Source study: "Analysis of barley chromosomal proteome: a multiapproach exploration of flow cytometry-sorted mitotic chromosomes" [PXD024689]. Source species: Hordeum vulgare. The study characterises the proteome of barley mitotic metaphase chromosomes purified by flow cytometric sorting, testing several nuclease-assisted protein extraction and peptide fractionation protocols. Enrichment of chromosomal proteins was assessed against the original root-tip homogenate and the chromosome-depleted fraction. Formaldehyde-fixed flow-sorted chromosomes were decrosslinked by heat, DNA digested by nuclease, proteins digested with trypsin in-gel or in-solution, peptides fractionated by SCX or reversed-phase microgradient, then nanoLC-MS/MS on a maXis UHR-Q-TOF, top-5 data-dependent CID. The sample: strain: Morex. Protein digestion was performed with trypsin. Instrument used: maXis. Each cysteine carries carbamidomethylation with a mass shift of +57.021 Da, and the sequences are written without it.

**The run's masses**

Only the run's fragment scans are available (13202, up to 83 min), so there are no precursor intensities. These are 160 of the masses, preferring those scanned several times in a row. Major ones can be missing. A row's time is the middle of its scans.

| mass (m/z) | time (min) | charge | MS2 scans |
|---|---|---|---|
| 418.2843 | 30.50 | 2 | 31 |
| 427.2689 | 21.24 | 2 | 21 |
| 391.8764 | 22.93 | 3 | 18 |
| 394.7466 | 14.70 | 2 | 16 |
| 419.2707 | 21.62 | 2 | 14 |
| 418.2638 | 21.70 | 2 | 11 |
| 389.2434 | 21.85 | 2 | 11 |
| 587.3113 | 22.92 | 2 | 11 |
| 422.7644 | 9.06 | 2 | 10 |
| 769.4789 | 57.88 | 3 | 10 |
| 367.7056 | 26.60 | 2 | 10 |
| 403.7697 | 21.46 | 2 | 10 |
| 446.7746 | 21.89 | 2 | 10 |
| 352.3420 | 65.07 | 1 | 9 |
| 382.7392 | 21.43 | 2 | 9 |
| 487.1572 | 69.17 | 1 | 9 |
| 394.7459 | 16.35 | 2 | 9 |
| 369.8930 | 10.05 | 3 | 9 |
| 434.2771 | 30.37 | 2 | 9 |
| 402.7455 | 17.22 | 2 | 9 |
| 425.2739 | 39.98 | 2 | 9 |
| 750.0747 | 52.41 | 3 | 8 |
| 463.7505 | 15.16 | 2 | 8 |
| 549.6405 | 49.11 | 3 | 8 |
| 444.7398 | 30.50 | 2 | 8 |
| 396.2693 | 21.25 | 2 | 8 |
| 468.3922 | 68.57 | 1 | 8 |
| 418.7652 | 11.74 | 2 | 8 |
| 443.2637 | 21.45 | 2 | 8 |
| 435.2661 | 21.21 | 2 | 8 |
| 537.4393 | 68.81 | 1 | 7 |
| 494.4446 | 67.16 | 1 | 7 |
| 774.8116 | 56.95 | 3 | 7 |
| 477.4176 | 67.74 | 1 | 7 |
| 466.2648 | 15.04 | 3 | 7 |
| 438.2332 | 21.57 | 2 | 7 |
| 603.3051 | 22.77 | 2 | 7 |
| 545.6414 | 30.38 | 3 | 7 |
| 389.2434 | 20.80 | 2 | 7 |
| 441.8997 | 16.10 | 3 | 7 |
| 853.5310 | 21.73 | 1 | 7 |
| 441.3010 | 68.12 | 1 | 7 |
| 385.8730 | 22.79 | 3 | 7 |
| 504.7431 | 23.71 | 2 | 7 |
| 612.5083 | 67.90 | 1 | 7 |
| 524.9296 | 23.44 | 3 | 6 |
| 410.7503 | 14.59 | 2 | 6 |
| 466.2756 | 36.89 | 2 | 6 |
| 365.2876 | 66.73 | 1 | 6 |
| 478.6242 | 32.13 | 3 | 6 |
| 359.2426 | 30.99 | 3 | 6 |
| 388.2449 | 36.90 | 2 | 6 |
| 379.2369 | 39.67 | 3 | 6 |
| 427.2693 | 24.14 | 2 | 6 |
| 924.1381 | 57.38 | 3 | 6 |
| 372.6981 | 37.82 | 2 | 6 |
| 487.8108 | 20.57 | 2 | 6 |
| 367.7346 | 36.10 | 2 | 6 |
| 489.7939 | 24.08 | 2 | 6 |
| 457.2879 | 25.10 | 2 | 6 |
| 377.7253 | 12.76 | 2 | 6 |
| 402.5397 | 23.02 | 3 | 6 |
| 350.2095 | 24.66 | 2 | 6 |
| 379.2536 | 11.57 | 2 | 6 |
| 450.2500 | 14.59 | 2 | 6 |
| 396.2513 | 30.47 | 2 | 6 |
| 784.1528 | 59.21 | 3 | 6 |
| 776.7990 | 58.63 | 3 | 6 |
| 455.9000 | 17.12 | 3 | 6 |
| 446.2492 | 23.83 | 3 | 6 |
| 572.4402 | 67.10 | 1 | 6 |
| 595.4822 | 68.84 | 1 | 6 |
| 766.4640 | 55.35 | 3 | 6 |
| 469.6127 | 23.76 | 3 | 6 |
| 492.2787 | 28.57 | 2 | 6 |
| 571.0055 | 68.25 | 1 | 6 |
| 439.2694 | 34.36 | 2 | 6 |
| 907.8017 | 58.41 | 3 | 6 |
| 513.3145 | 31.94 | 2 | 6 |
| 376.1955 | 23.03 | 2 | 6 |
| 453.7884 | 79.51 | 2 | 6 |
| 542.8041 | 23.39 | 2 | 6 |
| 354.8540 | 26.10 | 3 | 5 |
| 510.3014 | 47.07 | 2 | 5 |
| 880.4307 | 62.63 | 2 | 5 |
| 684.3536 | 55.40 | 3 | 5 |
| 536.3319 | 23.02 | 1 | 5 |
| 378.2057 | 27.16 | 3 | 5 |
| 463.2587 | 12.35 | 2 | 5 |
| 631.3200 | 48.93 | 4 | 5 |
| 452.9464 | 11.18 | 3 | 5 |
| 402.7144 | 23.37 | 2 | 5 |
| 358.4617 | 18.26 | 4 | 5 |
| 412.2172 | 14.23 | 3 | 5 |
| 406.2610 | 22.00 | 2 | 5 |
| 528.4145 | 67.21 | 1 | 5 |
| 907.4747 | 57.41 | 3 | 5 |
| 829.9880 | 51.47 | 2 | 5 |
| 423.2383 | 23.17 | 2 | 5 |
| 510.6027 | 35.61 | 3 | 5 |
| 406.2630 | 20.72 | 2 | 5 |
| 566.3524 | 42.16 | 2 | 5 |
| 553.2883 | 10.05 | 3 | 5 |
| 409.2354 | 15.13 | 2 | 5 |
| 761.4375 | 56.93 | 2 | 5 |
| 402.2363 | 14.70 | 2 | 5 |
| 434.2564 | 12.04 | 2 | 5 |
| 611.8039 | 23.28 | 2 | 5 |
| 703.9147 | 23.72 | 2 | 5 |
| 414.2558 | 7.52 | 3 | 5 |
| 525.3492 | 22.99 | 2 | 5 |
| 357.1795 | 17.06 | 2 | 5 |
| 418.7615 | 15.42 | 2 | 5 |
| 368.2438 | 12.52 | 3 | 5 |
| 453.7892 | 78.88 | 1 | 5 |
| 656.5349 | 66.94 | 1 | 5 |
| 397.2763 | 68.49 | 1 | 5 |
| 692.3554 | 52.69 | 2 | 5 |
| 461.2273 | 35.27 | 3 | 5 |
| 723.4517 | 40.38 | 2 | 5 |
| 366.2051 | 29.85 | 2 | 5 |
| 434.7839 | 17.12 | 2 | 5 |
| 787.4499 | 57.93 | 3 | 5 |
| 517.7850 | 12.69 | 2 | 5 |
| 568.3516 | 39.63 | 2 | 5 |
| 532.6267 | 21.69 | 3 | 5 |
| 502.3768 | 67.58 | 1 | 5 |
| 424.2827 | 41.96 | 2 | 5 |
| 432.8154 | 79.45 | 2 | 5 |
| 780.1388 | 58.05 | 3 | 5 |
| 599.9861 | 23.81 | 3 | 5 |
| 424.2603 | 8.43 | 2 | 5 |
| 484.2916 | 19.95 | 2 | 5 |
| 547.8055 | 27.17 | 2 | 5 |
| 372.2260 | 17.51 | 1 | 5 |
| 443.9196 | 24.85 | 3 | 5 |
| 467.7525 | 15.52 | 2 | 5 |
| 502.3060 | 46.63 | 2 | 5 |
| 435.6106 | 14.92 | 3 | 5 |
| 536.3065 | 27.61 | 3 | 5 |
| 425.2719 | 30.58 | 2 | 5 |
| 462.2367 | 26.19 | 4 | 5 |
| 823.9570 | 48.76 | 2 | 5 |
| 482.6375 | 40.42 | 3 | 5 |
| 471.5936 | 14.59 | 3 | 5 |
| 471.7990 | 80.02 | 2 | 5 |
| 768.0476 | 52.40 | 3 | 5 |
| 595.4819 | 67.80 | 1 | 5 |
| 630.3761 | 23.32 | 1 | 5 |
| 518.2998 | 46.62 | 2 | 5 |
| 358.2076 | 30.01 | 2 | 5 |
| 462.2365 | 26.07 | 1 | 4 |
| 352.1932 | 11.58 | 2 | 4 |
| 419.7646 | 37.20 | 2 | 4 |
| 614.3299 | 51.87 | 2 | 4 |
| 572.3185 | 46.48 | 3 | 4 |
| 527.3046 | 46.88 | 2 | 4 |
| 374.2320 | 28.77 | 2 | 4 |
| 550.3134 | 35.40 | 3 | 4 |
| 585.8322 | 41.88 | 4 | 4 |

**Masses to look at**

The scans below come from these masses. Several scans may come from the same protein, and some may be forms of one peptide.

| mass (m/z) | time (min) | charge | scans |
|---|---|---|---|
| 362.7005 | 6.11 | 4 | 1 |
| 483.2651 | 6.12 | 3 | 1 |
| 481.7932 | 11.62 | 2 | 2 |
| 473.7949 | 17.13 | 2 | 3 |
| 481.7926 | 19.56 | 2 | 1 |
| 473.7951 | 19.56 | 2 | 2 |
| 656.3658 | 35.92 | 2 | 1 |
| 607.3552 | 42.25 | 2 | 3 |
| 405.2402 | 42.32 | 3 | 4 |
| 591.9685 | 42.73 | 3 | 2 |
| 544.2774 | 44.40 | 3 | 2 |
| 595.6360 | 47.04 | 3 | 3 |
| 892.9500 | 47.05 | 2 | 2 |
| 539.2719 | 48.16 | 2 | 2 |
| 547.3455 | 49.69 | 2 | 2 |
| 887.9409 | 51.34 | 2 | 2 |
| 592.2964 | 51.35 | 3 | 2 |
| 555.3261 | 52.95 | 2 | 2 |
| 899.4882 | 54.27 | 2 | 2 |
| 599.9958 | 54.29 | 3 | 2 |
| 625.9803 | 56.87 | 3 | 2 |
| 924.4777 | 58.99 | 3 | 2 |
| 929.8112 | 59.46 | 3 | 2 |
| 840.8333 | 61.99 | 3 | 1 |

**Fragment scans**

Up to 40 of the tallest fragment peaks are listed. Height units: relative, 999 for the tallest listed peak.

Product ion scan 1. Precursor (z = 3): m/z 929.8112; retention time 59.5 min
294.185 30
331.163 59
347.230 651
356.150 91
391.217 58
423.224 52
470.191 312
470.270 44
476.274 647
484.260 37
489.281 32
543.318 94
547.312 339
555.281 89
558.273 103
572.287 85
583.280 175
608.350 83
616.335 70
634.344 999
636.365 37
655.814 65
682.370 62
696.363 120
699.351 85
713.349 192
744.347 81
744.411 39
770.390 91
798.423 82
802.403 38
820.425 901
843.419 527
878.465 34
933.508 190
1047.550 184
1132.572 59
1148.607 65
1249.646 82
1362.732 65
Top candidate: SVYAHWVPEENIITTNLWSAELSK [almost certain]
Source protein: UDP-glucose 6-dehydrogenase (F2EG68)
Peaks accounted for: 347.23 is y3; 476.27 is y4; 547.31 is y5; 634.34 is y6; 820.43 is y7; 933.51 is y8; 1047.55 is y9; 1148.61 is y10; 1249.65 is y11; 1362.73 is y12; 558.27 is b5; 744.35 is b6; 843.42 is b7; 713.35 is b12++; 616.34 is y6-H2O; 802.40 is y7-H2O; 356.15 is int(PEE); 470.19 is int(PEEN); 696.36 is int(PEENII)

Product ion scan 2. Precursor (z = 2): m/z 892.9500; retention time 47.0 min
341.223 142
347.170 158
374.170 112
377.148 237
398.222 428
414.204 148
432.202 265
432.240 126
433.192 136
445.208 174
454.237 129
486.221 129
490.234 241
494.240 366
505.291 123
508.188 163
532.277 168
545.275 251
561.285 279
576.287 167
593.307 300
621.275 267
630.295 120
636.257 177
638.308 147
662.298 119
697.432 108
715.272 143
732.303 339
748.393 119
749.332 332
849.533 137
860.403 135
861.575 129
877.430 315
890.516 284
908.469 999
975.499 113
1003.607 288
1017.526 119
Top candidate: IFDNMQKPAFVFDGR [almost certain]
Source protein: UDP-glucose 6-dehydrogenase (F2EG68)
Peaks accounted for: 347.17 is y3; 494.24 is y4; 593.31 is y5; 908.47 is y8; 490.23 is b4; 621.28 is b5; 749.33 is b6; 877.43 is b7; 576.29 is y5-NH3; 732.30 is b6-NH3; 860.40 is b7-NH3; 377.15 is int(FDN); 508.19 is int(FDNM)

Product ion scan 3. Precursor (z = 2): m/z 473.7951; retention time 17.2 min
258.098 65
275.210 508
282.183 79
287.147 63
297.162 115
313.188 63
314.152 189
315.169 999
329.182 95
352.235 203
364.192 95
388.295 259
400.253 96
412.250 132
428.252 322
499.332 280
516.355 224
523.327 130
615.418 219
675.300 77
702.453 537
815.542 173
Top candidate: MLSVQLKK [almost certain]
Source protein: Predicted protein (LOC123452741, F2DXK0)
Peaks accounted for: 275.21 is y2; 388.30 is y3; 516.36 is y4; 615.42 is y5; 702.45 is y6; 815.54 is y7; 499.33 is y4-NH3; 314.15 is b3-H2O; 315.17 is int(SVQ); 428.25 is int(LSVQ)

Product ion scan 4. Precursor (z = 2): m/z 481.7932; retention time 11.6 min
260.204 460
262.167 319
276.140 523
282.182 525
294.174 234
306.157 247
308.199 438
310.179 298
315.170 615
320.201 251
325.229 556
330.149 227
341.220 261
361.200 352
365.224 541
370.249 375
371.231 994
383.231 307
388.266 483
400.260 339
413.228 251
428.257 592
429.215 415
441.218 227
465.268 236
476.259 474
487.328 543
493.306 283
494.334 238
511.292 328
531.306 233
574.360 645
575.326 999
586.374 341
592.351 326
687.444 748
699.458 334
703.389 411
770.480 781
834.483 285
Top candidate: KM[+15.9949]LSVQLK [almost certain]
Source protein: Predicted protein (LOC123452741, F2DXK0)
Peaks accounted for: 487.33 is y4; 574.36 is y5; 687.44 is y6; 834.48 is y7; 276.14 is b2; 476.26 is b4; 575.33 is b5; 703.39 is b6; 370.25 is y3-H2O; 371.23 is y3-NH3; 770.48 is y7-CH4SO; 315.17 is int(SVQ); 341.22 is int(VQL); 428.26 is int(LSVQ)

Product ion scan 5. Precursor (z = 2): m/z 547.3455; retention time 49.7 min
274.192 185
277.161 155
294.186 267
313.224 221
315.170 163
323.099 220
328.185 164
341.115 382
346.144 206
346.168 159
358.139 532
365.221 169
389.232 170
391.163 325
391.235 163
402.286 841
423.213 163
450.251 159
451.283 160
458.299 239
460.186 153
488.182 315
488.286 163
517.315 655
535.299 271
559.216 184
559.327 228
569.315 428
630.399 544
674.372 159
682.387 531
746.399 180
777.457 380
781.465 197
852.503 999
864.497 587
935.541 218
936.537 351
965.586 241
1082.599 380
Top candidate: KIAVLGFAFK [almost certain]
Source protein: UDP-glucose 6-dehydrogenase (F2EG68)
Peaks accounted for: 294.19 is y2; 365.22 is y3; 569.32 is y5; 682.39 is y6; 781.47 is y7; 391.24 is y7++; 852.50 is y8; 965.59 is y9; 313.22 is b3; 277.16 is y2-NH3

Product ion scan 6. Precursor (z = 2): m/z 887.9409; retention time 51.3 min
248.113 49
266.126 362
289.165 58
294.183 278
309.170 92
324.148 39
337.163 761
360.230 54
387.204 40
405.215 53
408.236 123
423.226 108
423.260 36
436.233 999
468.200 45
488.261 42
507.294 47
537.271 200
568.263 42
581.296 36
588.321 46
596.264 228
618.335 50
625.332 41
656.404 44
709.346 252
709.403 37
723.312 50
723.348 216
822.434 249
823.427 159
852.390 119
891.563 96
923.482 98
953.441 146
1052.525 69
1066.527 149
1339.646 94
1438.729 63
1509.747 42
Top candidate: GAHAVCILTEWNEFK [almost certain]
Source protein: UDP-glucose 6-dehydrogenase (F2EG68)
Peaks accounted for: 294.18 is y2; 423.23 is y3; 537.27 is y4; 723.35 is y5; 852.39 is y6; 953.44 is y7; 1066.53 is y8; 1339.65 is y10; 1509.75 is y12; 266.13 is b3; 337.16 is b4; 436.23 is b5; 596.26 is b6; 709.35 is b7; 822.43 is b8; 923.48 is b9; 1052.53 is b10; 405.22 is y3-H2O; 248.11 is b3-H2O; 309.17 is a4; 408.24 is a5

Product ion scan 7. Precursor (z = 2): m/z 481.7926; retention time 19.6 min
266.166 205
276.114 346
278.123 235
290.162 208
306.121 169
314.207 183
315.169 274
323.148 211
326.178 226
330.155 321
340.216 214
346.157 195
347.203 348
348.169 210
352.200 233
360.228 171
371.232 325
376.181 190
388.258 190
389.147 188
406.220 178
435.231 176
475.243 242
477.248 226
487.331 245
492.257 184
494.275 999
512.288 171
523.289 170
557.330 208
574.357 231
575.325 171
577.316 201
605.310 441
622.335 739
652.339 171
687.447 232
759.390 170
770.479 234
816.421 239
The same precursor as scan 4, but 8 min later. Recurring here: that scan's b5, y4, y5 and y6.
Top candidate: KM[+15.9949]LSVQLK [almost certain]
Source protein: Predicted protein (LOC123452741, F2DXK0)
Peaks accounted for: 388.26 is y3; 487.33 is y4; 574.36 is y5; 687.45 is y6; 575.33 is b5; 352.20 is b6++; 371.23 is y3-NH3; 557.33 is y5-NH3; 770.48 is y7-CH4SO

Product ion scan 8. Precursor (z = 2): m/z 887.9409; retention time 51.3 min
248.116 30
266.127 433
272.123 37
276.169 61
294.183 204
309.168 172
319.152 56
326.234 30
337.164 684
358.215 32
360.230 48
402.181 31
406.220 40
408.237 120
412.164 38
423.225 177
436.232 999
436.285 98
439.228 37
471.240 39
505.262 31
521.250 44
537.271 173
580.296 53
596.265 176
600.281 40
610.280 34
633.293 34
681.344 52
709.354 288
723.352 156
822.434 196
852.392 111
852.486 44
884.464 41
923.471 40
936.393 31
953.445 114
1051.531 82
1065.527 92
Same precursor as scan 6 and at about the same time. Recurring here: that scan's b8, b9, y2, y3, y4, y5, y6 and y7.
Top candidate: GAHAVCILTEWNEFK [almost certain]
Source protein: UDP-glucose 6-dehydrogenase (F2EG68)
Peaks accounted for: 294.18 is y2; 423.23 is y3; 537.27 is y4; 723.35 is y5; 852.39 is y6; 953.45 is y7; 266.13 is b3; 337.16 is b4; 436.23 is b5; 596.27 is b6; 709.35 is b7; 822.43 is b8; 923.47 is b9; 248.12 is b3-H2O; 319.15 is b4-H2O; 309.17 is a4; 408.24 is a5

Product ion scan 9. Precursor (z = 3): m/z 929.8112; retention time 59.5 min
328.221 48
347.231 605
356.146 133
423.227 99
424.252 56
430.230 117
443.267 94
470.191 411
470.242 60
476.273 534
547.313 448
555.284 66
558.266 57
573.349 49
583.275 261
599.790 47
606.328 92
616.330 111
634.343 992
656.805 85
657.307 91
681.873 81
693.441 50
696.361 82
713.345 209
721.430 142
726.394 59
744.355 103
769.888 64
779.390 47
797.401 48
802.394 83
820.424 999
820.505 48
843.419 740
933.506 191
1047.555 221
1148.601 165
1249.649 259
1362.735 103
Same precursor as scan 1 and at about the same time. The peaks in common include scan 1's y5, y6, y7, y8, y9, y10, y11 and y12.
Top candidate: SVYAHWVPEENIITTNLWSAELSK [almost certain]
Source protein: UDP-glucose 6-dehydrogenase (F2EG68)
Peaks accounted for: 347.23 is y3; 476.27 is y4; 547.31 is y5; 634.34 is y6; 820.42 is y7; 933.51 is y8; 1047.56 is y9; 1148.60 is y10; 1249.65 is y11; 1362.74 is y12; 681.87 is y12++; 558.27 is b5; 744.36 is b6; 843.42 is b7; 599.79 is b10++; 656.81 is b11++; 713.35 is b12++; 769.89 is b13++; 616.33 is y6-H2O; 356.15 is int(PEE); 430.23 is int(ITTN); 470.19 is int(PEEN); 583.28 is int(PEENI); 696.36 is int(PEENII); 657.31 is b11++ isotope

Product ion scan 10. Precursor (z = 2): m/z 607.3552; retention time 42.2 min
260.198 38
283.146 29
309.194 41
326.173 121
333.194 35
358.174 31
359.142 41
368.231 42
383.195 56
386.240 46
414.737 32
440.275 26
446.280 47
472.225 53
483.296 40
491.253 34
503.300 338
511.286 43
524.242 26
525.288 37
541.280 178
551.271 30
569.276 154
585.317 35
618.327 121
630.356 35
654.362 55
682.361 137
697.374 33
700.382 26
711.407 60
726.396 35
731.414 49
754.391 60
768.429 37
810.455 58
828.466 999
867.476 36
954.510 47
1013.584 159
Top candidate: SIGKPLDGWLK [almost certain]
Source protein: UDP-glucose 6-dehydrogenase (F2EG68)
Peaks accounted for: 260.20 is y2; 446.28 is y3; 503.30 is y4; 618.33 is y5; 731.41 is y6; 828.47 is y7; 414.74 is y7++; 1013.58 is y9; 386.24 is b4; 483.30 is b5; 711.41 is b7; 768.43 is b8; 954.51 is b9; 810.46 is y7-H2O; 368.23 is b4-H2O; 326.17 is int(PLD); 383.20 is int(PLDG); 472.23 is int(LDGW); 569.28 is int(PLDGW); 682.36 is int(PLDGWL)

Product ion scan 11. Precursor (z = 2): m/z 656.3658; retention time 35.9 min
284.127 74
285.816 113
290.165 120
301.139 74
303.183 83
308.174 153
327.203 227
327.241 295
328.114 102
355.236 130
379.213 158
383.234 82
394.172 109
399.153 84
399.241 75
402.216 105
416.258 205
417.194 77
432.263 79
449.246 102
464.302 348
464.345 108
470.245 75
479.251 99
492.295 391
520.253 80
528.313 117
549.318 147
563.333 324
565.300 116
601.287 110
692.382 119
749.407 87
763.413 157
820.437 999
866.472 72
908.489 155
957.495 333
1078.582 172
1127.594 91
Top candidate: AIGLHGAEFLQR [almost certain]
Source protein: Methylthioribose-1-phosphate isomerase (IDI2, Q9AYT7)
Peaks accounted for: 303.18 is y2; 416.26 is y3; 563.33 is y4; 692.38 is y5; 763.41 is y6; 820.44 is y7; 957.50 is y8; 479.25 is y8++; 1127.59 is y10; 355.24 is b4; 492.30 is b5; 549.32 is b6; 749.41 is b8; 399.24 is y3-NH3; 470.25 is y8-H2O++; 327.24 is a4; 464.30 is a5; 308.17 is int(GLH); 379.21 is int(LHGA)

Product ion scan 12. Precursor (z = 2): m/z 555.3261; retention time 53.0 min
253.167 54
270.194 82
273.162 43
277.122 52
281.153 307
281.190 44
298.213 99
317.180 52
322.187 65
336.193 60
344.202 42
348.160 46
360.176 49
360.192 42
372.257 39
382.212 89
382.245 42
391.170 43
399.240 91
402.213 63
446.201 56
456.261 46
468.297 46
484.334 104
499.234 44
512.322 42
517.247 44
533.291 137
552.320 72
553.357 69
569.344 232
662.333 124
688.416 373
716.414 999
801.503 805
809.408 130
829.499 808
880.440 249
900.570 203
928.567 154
Top candidate: LREIGFIVY [almost certain]
Source protein: UDP-glucose 6-dehydrogenase (F2EG68)
Peaks accounted for: 281.15 is y2; 270.19 is b2; 399.24 is b3; 512.32 is b4; 569.34 is b5; 716.41 is b6; 829.50 is b7; 928.57 is b8; 253.17 is b2-NH3; 382.21 is b3-NH3; 552.32 is b5-NH3; 688.42 is a6; 801.50 is a7; 900.57 is a8; 456.26 is int(REIG)

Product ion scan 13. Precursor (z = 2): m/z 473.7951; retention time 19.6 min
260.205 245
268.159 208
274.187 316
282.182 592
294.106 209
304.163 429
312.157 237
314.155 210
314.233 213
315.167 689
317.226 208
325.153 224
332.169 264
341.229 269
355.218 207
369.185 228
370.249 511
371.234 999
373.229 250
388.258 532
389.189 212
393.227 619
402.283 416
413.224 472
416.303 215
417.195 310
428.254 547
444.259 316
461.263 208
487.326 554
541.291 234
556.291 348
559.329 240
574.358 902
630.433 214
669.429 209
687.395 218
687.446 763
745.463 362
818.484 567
Relative to scan 7, the neutral mass is about 16.00 Da lighter. The peaks in common include that scan's y3, y4, y5 and y6. Shifted by that mass: that scan's b5 to 559.33.
Top candidate: KMLSVQLK [almost certain]
Source protein: Predicted protein (LOC123452741, F2DXK0)
Peaks accounted for: 388.26 is y3; 487.33 is y4; 574.36 is y5; 687.45 is y6; 818.48 is y7; 373.23 is b3; 559.33 is b5; 687.40 is b6; 370.25 is y3-H2O; 371.23 is y3-NH3; 669.43 is y6-H2O; 355.22 is b3-H2O; 315.17 is int(SVQ); 428.25 is int(LSVQ)

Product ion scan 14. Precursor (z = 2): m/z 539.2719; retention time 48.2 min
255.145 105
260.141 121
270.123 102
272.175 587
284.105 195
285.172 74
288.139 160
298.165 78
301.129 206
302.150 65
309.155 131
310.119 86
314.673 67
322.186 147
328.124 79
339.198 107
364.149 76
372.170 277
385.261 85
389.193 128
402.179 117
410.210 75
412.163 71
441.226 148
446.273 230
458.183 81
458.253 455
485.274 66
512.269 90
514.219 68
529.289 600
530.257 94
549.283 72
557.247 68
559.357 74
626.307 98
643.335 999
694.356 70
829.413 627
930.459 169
Top candidate: FTWNAWPR [almost certain]
Source protein: Protein transport protein SEC23 (F2CR87)
Peaks accounted for: 272.18 is y2; 458.25 is y3; 529.29 is y4; 643.34 is y5; 829.41 is y6; 930.46 is y7; 255.15 is y2-NH3; 441.23 is y3-NH3; 512.27 is y4-NH3; 626.31 is y5-NH3; 530.26 is precursor-H2O++; 301.13 is int(WN); 372.17 is int(WNA); 402.18 is int(TWN)

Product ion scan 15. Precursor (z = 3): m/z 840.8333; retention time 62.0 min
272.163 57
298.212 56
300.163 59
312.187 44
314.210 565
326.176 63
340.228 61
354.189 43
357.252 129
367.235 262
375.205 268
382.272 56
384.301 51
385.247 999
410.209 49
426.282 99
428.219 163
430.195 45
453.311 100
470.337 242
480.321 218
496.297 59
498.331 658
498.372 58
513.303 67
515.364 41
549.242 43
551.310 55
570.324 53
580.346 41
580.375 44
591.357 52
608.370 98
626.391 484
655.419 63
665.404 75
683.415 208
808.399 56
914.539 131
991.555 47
Top candidate: SLLALQGPLAAPTLQLLTKEDLSK [about even]
Source protein: Aminomethyltransferase (LOC123427785, F2DZ70), if the peptide is right
Peaks accounted for: 314.21 is b3; 385.25 is b4; 498.33 is b5; 626.39 is b6; 683.42 is b7; 367.24 is b4-H2O; 480.32 is b5-H2O; 665.40 is b7-H2O; 357.25 is a4; 470.34 is a5; 655.42 is a7; 298.21 is int(LLA)

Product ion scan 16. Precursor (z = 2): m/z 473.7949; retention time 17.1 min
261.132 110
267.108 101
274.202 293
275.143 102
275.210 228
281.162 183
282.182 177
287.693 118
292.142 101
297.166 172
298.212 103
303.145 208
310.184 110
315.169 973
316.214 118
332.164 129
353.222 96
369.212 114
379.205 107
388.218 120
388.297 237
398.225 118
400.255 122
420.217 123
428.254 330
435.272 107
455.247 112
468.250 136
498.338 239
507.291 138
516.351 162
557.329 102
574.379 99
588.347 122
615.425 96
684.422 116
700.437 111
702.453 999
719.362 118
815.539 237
The same precursor as scan 3 and at about the same time. The peaks in common include scan 3's y2, y3, y4, y5, y6 and y7.
Top candidate: MLSVQLKK [almost certain]
Source protein: Predicted protein (LOC123452741, F2DXK0)
Peaks accounted for: 275.21 is y2; 388.30 is y3; 516.35 is y4; 615.43 is y5; 702.45 is y6; 815.54 is y7; 332.16 is b3; 498.34 is y4-H2O; 315.17 is int(SVQ); 428.25 is int(LSVQ)

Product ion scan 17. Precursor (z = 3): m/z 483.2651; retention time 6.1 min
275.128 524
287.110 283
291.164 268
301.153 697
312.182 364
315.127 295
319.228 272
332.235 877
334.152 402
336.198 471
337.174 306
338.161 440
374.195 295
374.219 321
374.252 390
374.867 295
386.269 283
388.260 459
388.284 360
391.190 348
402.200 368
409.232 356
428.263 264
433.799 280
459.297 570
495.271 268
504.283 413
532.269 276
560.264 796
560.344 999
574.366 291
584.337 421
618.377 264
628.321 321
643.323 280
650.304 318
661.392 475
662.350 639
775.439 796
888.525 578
Top candidate: HTSPHLLASGDGKK [highly likely]
Source protein: Predicted protein (LOC123449365, F2DTF1)
Peaks accounted for: 332.24 is y3; 504.28 is y5; 662.35 is y7; 775.44 is y8; 888.53 is y9; 560.26 is b5; 337.17 is b6++; 532.27 is a5; 301.15 is int(DGK)

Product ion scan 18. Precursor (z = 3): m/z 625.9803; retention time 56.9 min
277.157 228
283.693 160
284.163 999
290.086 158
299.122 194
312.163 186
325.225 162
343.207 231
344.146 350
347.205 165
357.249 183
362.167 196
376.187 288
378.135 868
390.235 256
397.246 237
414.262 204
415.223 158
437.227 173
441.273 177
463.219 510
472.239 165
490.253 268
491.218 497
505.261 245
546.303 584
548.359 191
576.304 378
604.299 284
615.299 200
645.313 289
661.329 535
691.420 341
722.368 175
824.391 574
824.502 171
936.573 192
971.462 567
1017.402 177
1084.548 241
Top candidate: TSILDDFIFYDNREK [highly likely]
Source protein: YTH domain-containing family protein (LOC123452643, A0A8I6XTE4)
Peaks accounted for: 546.30 is y4; 661.33 is y5; 824.39 is y6; 971.46 is y7; 1084.55 is y8; 645.31 is b6; 284.16 is b3-H2O; 397.25 is b4-H2O; 344.15 is int(LDD); 376.19 is int(DFI); 491.22 is int(LDDF)

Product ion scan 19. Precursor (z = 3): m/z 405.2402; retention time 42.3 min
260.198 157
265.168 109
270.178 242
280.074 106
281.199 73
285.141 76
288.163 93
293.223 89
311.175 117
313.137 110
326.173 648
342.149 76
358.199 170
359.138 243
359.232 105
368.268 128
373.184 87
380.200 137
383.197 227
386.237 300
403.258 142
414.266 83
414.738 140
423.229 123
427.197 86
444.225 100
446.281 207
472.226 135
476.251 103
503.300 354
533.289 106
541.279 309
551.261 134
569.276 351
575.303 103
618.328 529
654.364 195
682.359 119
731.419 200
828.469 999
The same neutral mass as scan 10, in a different charge state and at about the same time. The peaks in common include that scan's b4, y2, y3, y4, y5, y6, y7 and y7++.
Top candidate: SIGKPLDGWLK [almost certain]
Source protein: UDP-glucose 6-dehydrogenase (F2EG68)
Peaks accounted for: 260.20 is y2; 446.28 is y3; 503.30 is y4; 618.33 is y5; 731.42 is y6; 828.47 is y7; 414.74 is y7++; 386.24 is b4; 326.17 is int(PLD); 359.14 is int(DGW); 383.20 is int(PLDG); 569.28 is int(PLDGW); 682.36 is int(PLDGWL)

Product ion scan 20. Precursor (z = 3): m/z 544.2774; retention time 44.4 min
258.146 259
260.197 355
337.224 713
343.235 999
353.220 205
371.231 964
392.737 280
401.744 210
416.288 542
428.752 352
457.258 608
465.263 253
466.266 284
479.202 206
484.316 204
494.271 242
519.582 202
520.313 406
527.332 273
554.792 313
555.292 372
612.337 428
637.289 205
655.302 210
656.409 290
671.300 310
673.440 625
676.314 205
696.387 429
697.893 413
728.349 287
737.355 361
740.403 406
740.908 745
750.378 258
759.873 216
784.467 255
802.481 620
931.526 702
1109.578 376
Top candidate: no reliable match

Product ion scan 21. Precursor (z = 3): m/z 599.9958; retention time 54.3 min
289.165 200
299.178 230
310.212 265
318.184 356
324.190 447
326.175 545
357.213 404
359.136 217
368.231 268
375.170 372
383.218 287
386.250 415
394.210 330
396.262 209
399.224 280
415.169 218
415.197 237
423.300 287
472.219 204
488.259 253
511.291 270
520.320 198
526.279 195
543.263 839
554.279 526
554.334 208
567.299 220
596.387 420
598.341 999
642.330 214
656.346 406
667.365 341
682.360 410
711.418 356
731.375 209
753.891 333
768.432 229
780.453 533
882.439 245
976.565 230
Against scan 10, the neutral mass is about 584.27 Da heavier. Shared peaks include that scan's b4, b7 and b8.
Top candidate: SIGKPLDGWLKDMPAVA [highly likely]
Source protein: UDP-glucose 6-dehydrogenase (F2EG68)
Peaks accounted for: 357.21 is y4; 488.26 is y5; 731.38 is y7; 386.25 is b4; 596.39 is b6; 711.42 is b7; 768.43 is b8; 598.34 is b11++; 368.23 is b4-H2O; 326.18 is int(PLD); 359.14 is int(DGW); 396.26 is int(IGKP); 415.17 is int(DMPA); 682.36 is int(PLDGWL)

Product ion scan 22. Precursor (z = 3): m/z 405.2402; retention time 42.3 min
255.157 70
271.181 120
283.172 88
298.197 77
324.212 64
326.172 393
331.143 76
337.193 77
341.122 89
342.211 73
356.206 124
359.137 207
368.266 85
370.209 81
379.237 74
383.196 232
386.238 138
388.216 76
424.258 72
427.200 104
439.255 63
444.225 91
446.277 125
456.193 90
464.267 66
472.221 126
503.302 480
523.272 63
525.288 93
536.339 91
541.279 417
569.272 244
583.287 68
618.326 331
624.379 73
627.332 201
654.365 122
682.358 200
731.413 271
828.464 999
The same precursor as scan 19 and at about the same time. The peaks in common include that scan's b4, y3, y4, y5, y6 and y7.
Top candidate: SIGKPLDGWLK [almost certain]
Source protein: UDP-glucose 6-dehydrogenase (F2EG68)
Peaks accounted for: 446.28 is y3; 503.30 is y4; 618.33 is y5; 731.41 is y6; 828.46 is y7; 386.24 is b4; 356.21 is b7++; 525.29 is b10-H2O++; 326.17 is int(PLD); 359.14 is int(DGW); 383.20 is int(PLDG); 472.22 is int(LDGW); 569.27 is int(PLDGW); 682.36 is int(PLDGWL)

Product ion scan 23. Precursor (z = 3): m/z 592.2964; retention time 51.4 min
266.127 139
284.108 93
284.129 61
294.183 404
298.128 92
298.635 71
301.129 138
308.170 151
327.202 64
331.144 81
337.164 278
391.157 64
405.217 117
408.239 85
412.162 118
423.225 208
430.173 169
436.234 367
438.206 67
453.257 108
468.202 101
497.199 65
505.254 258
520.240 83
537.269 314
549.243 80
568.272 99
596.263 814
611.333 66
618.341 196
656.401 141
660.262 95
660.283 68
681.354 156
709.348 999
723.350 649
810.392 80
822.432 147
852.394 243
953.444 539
The same neutral mass as scan 6, at another charge and at about the same time. Shared peaks include scan 6's b7, b8, y2, y3, y4, y5, y6 and y7.
Top candidate: GAHAVCILTEWNEFK [almost certain]
Source protein: UDP-glucose 6-dehydrogenase (F2EG68)
Peaks accounted for: 294.18 is y2; 423.23 is y3; 537.27 is y4; 723.35 is y5; 852.39 is y6; 953.44 is y7; 266.13 is b3; 337.16 is b4; 436.23 is b5; 596.26 is b6; 298.64 is b6++; 709.35 is b7; 822.43 is b8; 405.22 is y3-H2O; 520.24 is y4-NH3; 408.24 is a5; 568.27 is a6; 681.35 is a7; 301.13 is int(WN); 331.14 is int(AVC); 412.16 is int(EWN-H2O); 430.17 is int(EWN); 468.20 is int(HAVC)

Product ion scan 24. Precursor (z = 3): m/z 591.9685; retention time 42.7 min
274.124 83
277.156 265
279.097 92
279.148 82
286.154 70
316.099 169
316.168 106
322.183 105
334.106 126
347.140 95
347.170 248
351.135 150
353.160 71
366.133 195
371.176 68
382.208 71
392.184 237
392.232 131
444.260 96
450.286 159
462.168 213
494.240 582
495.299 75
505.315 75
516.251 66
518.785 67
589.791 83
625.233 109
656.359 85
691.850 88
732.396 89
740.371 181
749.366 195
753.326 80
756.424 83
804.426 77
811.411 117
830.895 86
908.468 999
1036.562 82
Top candidate: IYDSMQKPAFVFDGR [highly likely]
Source protein: a variant or close relative of UDP-glucose 6-dehydrogenase (F2EG68)
Peaks accounted for: 347.17 is y3; 494.24 is y4; 740.37 is y6; 811.41 is y7; 908.47 is y8; 1036.56 is y9; 518.79 is y9++; 691.85 is y12++; 749.37 is y13++; 830.90 is y14++; 277.16 is b2; 392.18 is b3; 279.10 is int(YD); 316.10 is int(DSM-H2O); 316.17 is int(PAF); 334.11 is int(DSM); 347.14 is int(SMQ); 366.13 is int(YDS); 444.26 is int(KPAF); 462.17 is int(DSMQ)

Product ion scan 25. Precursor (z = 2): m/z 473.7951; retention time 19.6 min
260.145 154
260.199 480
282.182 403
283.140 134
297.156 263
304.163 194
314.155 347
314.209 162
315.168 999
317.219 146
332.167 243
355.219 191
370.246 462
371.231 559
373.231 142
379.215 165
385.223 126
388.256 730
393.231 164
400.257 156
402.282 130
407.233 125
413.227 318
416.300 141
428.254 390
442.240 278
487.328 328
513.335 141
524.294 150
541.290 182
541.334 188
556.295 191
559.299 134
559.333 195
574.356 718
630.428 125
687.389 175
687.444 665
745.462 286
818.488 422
Same precursor as scan 13 and at about the same time. Shared peaks include that scan's b3, b5, b6, y3, y4, y5, y6 and y7.
Top candidate: KMLSVQLK [almost certain]
Source protein: Predicted protein (LOC123452741, F2DXK0)
Peaks accounted for: 260.20 is y2; 388.26 is y3; 487.33 is y4; 574.36 is y5; 687.44 is y6; 818.49 is y7; 260.15 is b2; 373.23 is b3; 559.33 is b5; 687.39 is b6; 370.25 is y3-H2O; 371.23 is y3-NH3; 355.22 is b3-H2O; 297.16 is int(SVQ-H2O); 314.16 is int(MLS-H2O); 315.17 is int(SVQ); 332.17 is int(MLS); 428.25 is int(LSVQ)

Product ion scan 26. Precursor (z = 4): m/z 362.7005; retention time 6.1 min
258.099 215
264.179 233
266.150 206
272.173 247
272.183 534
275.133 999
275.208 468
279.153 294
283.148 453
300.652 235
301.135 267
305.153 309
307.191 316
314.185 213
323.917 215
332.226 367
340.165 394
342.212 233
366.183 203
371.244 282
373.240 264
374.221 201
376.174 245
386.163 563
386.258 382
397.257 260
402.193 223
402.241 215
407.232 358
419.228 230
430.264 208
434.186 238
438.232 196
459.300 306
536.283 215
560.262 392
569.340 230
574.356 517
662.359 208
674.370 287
Same neutral mass as scan 17, in a different charge state and at about the same time. The peaks in common include that scan's b5, y3 and y7.
Top candidate: HTSPHLLASGDGKK [highly likely]
Source protein: Predicted protein (LOC123449365, F2DTF1)
Peaks accounted for: 275.21 is y2; 332.23 is y3; 662.36 is y7; 560.26 is b5

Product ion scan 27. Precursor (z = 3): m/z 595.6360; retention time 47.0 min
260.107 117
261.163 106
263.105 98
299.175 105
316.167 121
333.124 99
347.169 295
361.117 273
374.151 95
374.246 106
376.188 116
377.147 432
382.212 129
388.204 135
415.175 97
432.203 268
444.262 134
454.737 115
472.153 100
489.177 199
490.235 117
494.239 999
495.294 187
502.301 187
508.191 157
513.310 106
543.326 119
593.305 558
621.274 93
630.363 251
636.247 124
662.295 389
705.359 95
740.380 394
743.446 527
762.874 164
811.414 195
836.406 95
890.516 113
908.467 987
Same neutral mass as scan 2, at another charge and at about the same time. Shared peaks include scan 2's b4, b5, y3, y4, y5 and y8.
Top candidate: IFDNMQKPAFVFDGR [almost certain]
Source protein: UDP-glucose 6-dehydrogenase (F2EG68)
Peaks accounted for: 347.17 is y3; 494.24 is y4; 593.31 is y5; 740.38 is y6; 811.41 is y7; 908.47 is y8; 454.74 is y8++; 705.36 is y12++; 762.87 is y13++; 836.41 is y14++; 261.16 is b2; 376.19 is b3; 490.24 is b4; 621.27 is b5; 260.11 is int(MQ); 263.11 is int(FD); 316.17 is int(PAF); 361.12 is int(DNM); 374.15 is int(NMQ); 377.15 is int(FDN); 388.20 is int(MQK); 444.26 is int(KPAF); 489.18 is int(DNMQ); 508.19 is int(FDNM)

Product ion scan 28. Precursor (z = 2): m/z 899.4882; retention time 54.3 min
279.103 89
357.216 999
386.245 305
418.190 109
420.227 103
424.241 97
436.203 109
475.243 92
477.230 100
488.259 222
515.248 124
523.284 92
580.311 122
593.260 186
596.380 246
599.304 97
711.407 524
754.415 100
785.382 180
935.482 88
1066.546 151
The same neutral mass as scan 21, in a different charge state and at about the same time. Recurring here: scan 21's b4, b6, b7, y4 and y5.
Top candidate: SIGKPLDGWLKDMPAVA [highly likely]
Source protein: UDP-glucose 6-dehydrogenase (F2EG68)
Peaks accounted for: 357.22 is y4; 488.26 is y5; 386.25 is b4; 596.38 is b6; 711.41 is b7

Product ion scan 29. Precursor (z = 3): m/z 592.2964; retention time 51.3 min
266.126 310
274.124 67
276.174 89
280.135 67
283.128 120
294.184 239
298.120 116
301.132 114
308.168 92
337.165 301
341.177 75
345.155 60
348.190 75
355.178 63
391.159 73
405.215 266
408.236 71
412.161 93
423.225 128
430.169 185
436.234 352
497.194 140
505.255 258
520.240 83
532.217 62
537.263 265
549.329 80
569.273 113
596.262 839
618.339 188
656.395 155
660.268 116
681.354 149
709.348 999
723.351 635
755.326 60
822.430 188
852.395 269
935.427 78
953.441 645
The same precursor as scan 23 and at about the same time. The peaks in common include that scan's b7, b8, y2, y3, y4, y5, y6 and y7.
Top candidate: GAHAVCILTEWNEFK [almost certain]
Source protein: UDP-glucose 6-dehydrogenase (F2EG68)
Peaks accounted for: 294.18 is y2; 423.23 is y3; 537.26 is y4; 723.35 is y5; 852.40 is y6; 953.44 is y7; 266.13 is b3; 337.17 is b4; 436.23 is b5; 596.26 is b6; 709.35 is b7; 355.18 is b7++; 822.43 is b8; 276.17 is y2-H2O; 405.22 is y3-H2O; 520.24 is y4-NH3; 935.43 is y7-H2O; 408.24 is a5; 681.35 is a7; 274.12 is int(CI); 301.13 is int(WN)

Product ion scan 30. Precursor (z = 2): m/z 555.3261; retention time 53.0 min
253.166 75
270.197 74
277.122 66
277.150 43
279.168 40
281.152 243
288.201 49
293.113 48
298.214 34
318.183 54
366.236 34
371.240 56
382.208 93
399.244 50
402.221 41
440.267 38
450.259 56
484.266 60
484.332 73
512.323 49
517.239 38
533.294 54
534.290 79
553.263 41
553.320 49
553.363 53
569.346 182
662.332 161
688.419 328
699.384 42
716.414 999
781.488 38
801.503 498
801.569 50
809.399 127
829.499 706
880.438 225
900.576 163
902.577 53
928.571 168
Same precursor as scan 12 and at about the same time. Shared peaks include that scan's b2, b4, b5, b6, b7, b8 and y2.
Top candidate: LREIGFIVY [almost certain]
Source protein: UDP-glucose 6-dehydrogenase (F2EG68)
Peaks accounted for: 281.15 is y2; 270.20 is b2; 512.32 is b4; 569.35 is b5; 716.41 is b6; 829.50 is b7; 928.57 is b8; 253.17 is b2-NH3; 382.21 is b3-NH3; 699.38 is b6-NH3; 371.24 is a3; 484.33 is a4; 688.42 is a6; 801.50 is a7; 900.58 is a8; 318.18 is int(IGF)

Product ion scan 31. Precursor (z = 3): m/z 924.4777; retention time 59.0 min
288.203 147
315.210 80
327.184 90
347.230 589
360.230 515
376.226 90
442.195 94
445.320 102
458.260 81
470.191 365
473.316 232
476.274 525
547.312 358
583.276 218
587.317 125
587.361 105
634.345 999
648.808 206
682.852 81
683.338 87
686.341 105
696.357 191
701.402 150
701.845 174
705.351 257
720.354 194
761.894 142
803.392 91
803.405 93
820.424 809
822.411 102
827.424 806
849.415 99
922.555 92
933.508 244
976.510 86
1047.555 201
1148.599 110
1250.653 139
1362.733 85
Top candidate: AVYAHWVPEDQILTTNLWSAELSK [almost certain]
Source protein: a variant or close relative of UDP-glucose 6-dehydrogenase (F2EG68)
Peaks accounted for: 347.23 is y3; 476.27 is y4; 547.31 is y5; 634.35 is y6; 820.42 is y7; 933.51 is y8; 1047.56 is y9; 1148.60 is y10; 1362.73 is y12; 827.42 is b7; 648.81 is b11++; 705.35 is b12++; 761.89 is b13++; 976.51 is b17++; 458.26 is y4-H2O; 803.39 is y7-NH3; 803.41 is b14-H2O++; 470.19 is int(PEDQ); 583.28 is int(PEDQI); 696.36 is int(PEDQIL)

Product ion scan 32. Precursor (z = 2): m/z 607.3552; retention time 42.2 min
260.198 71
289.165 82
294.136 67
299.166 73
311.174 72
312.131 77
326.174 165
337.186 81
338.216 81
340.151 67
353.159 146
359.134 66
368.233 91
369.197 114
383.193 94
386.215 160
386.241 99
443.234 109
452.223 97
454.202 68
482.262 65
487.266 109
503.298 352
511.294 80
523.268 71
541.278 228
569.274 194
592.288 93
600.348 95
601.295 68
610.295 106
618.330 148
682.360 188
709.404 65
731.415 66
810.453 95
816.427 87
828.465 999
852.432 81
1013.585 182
The same precursor as scan 10 and at about the same time. Shared peaks include scan 10's b4, y2, y4, y5, y6, y7 and y9.
Top candidate: SIGKPLDGWLK [almost certain]
Source protein: UDP-glucose 6-dehydrogenase (F2EG68)
Peaks accounted for: 260.20 is y2; 503.30 is y4; 618.33 is y5; 731.42 is y6; 828.47 is y7; 1013.59 is y9; 386.24 is b4; 601.30 is y5-NH3; 810.45 is y7-H2O; 368.23 is b4-H2O; 326.17 is int(PLD); 359.13 is int(DGW); 383.19 is int(PLDG); 569.27 is int(PLDGW); 682.36 is int(PLDGWL)

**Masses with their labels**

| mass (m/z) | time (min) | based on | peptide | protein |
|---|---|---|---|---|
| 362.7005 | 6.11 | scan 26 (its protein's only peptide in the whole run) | HTSPHLLASGDGKK | Predicted protein (F2DTF1) (rests on one peptide) |
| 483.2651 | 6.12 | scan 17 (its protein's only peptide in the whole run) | HTSPHLLASGDGKK | Predicted protein (F2DTF1) (rests on one peptide) |
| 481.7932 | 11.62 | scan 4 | KM[+15.9949]LSVQLK | Predicted protein (F2DXK0) |
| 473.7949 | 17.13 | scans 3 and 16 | MLSVQLKK | Predicted protein (F2DXK0) |
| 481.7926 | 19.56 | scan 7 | KM[+15.9949]LSVQLK | Predicted protein (F2DXK0) |
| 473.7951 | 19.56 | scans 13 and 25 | KMLSVQLK | Predicted protein (F2DXK0) |
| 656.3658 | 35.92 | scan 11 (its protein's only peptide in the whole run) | AIGLHGAEFLQR | IDI2 (rests on one peptide) |
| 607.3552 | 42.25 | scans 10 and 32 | SIGKPLDGWLK | UDP-glucose 6-dehydrogenase (F2EG68) |
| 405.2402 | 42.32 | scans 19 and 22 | SIGKPLDGWLK | UDP-glucose 6-dehydrogenase (F2EG68) |
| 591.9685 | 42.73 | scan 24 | IYDSMQKPAFVFDGR | a variant or close relative of UDP-glucose 6-dehydrogenase (F2EG68) |
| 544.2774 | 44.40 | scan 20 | unknown | - |
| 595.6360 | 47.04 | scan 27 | IFDNMQKPAFVFDGR | UDP-glucose 6-dehydrogenase (F2EG68) |
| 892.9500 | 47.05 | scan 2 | IFDNMQKPAFVFDGR | UDP-glucose 6-dehydrogenase (F2EG68) |
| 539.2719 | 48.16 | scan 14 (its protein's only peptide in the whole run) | FTWNAWPR | Protein transport protein SEC23 (F2CR87) (rests on one peptide) |
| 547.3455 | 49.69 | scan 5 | KIAVLGFAFK | UDP-glucose 6-dehydrogenase (F2EG68) |
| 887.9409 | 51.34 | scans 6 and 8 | GAHAVCILTEWNEFK | UDP-glucose 6-dehydrogenase (F2EG68) |
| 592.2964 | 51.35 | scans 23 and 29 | GAHAVCILTEWNEFK | UDP-glucose 6-dehydrogenase (F2EG68) |
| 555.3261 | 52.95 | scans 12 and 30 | LREIGFIVY | UDP-glucose 6-dehydrogenase (F2EG68) |
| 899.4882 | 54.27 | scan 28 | SIGKPLDGWLKDMPAVA | UDP-glucose 6-dehydrogenase (F2EG68) |
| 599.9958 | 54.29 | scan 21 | SIGKPLDGWLKDMPAVA | UDP-glucose 6-dehydrogenase (F2EG68) |
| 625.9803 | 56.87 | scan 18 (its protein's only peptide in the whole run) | TSILDDFIFYDNREK | YTH domain-containing family protein (A0A8I6XTE4) (rests on one peptide) |
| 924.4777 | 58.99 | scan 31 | AVYAHWVPEDQILTTNLWSAELSK | a variant or close relative of UDP-glucose 6-dehydrogenase (F2EG68) |
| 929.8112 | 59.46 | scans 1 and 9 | SVYAHWVPEENIITTNLWSAELSK | UDP-glucose 6-dehydrogenase (F2EG68) |
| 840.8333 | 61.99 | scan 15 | SLLALQGPLAAPTLQLLTKEDLSK (uncertain) | Aminomethyltransferase (F2DZ70), if the peptide is right |

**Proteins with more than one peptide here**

- Scans 1, 2, 5, 6, 8, 9, 10, 12, 19, 21, 22, 23, 24, 27, 28, 29, 30, 31 and 32: 9 peptides of UDP-glucose 6-dehydrogenase (F2EG68) or of its close relatives.
- Scans 3, 4, 7, 13, 16 and 25: 2 peptides of Predicted protein (LOC123452741, F2DXK0). These scans cover residues 104-112 of its 269 residues.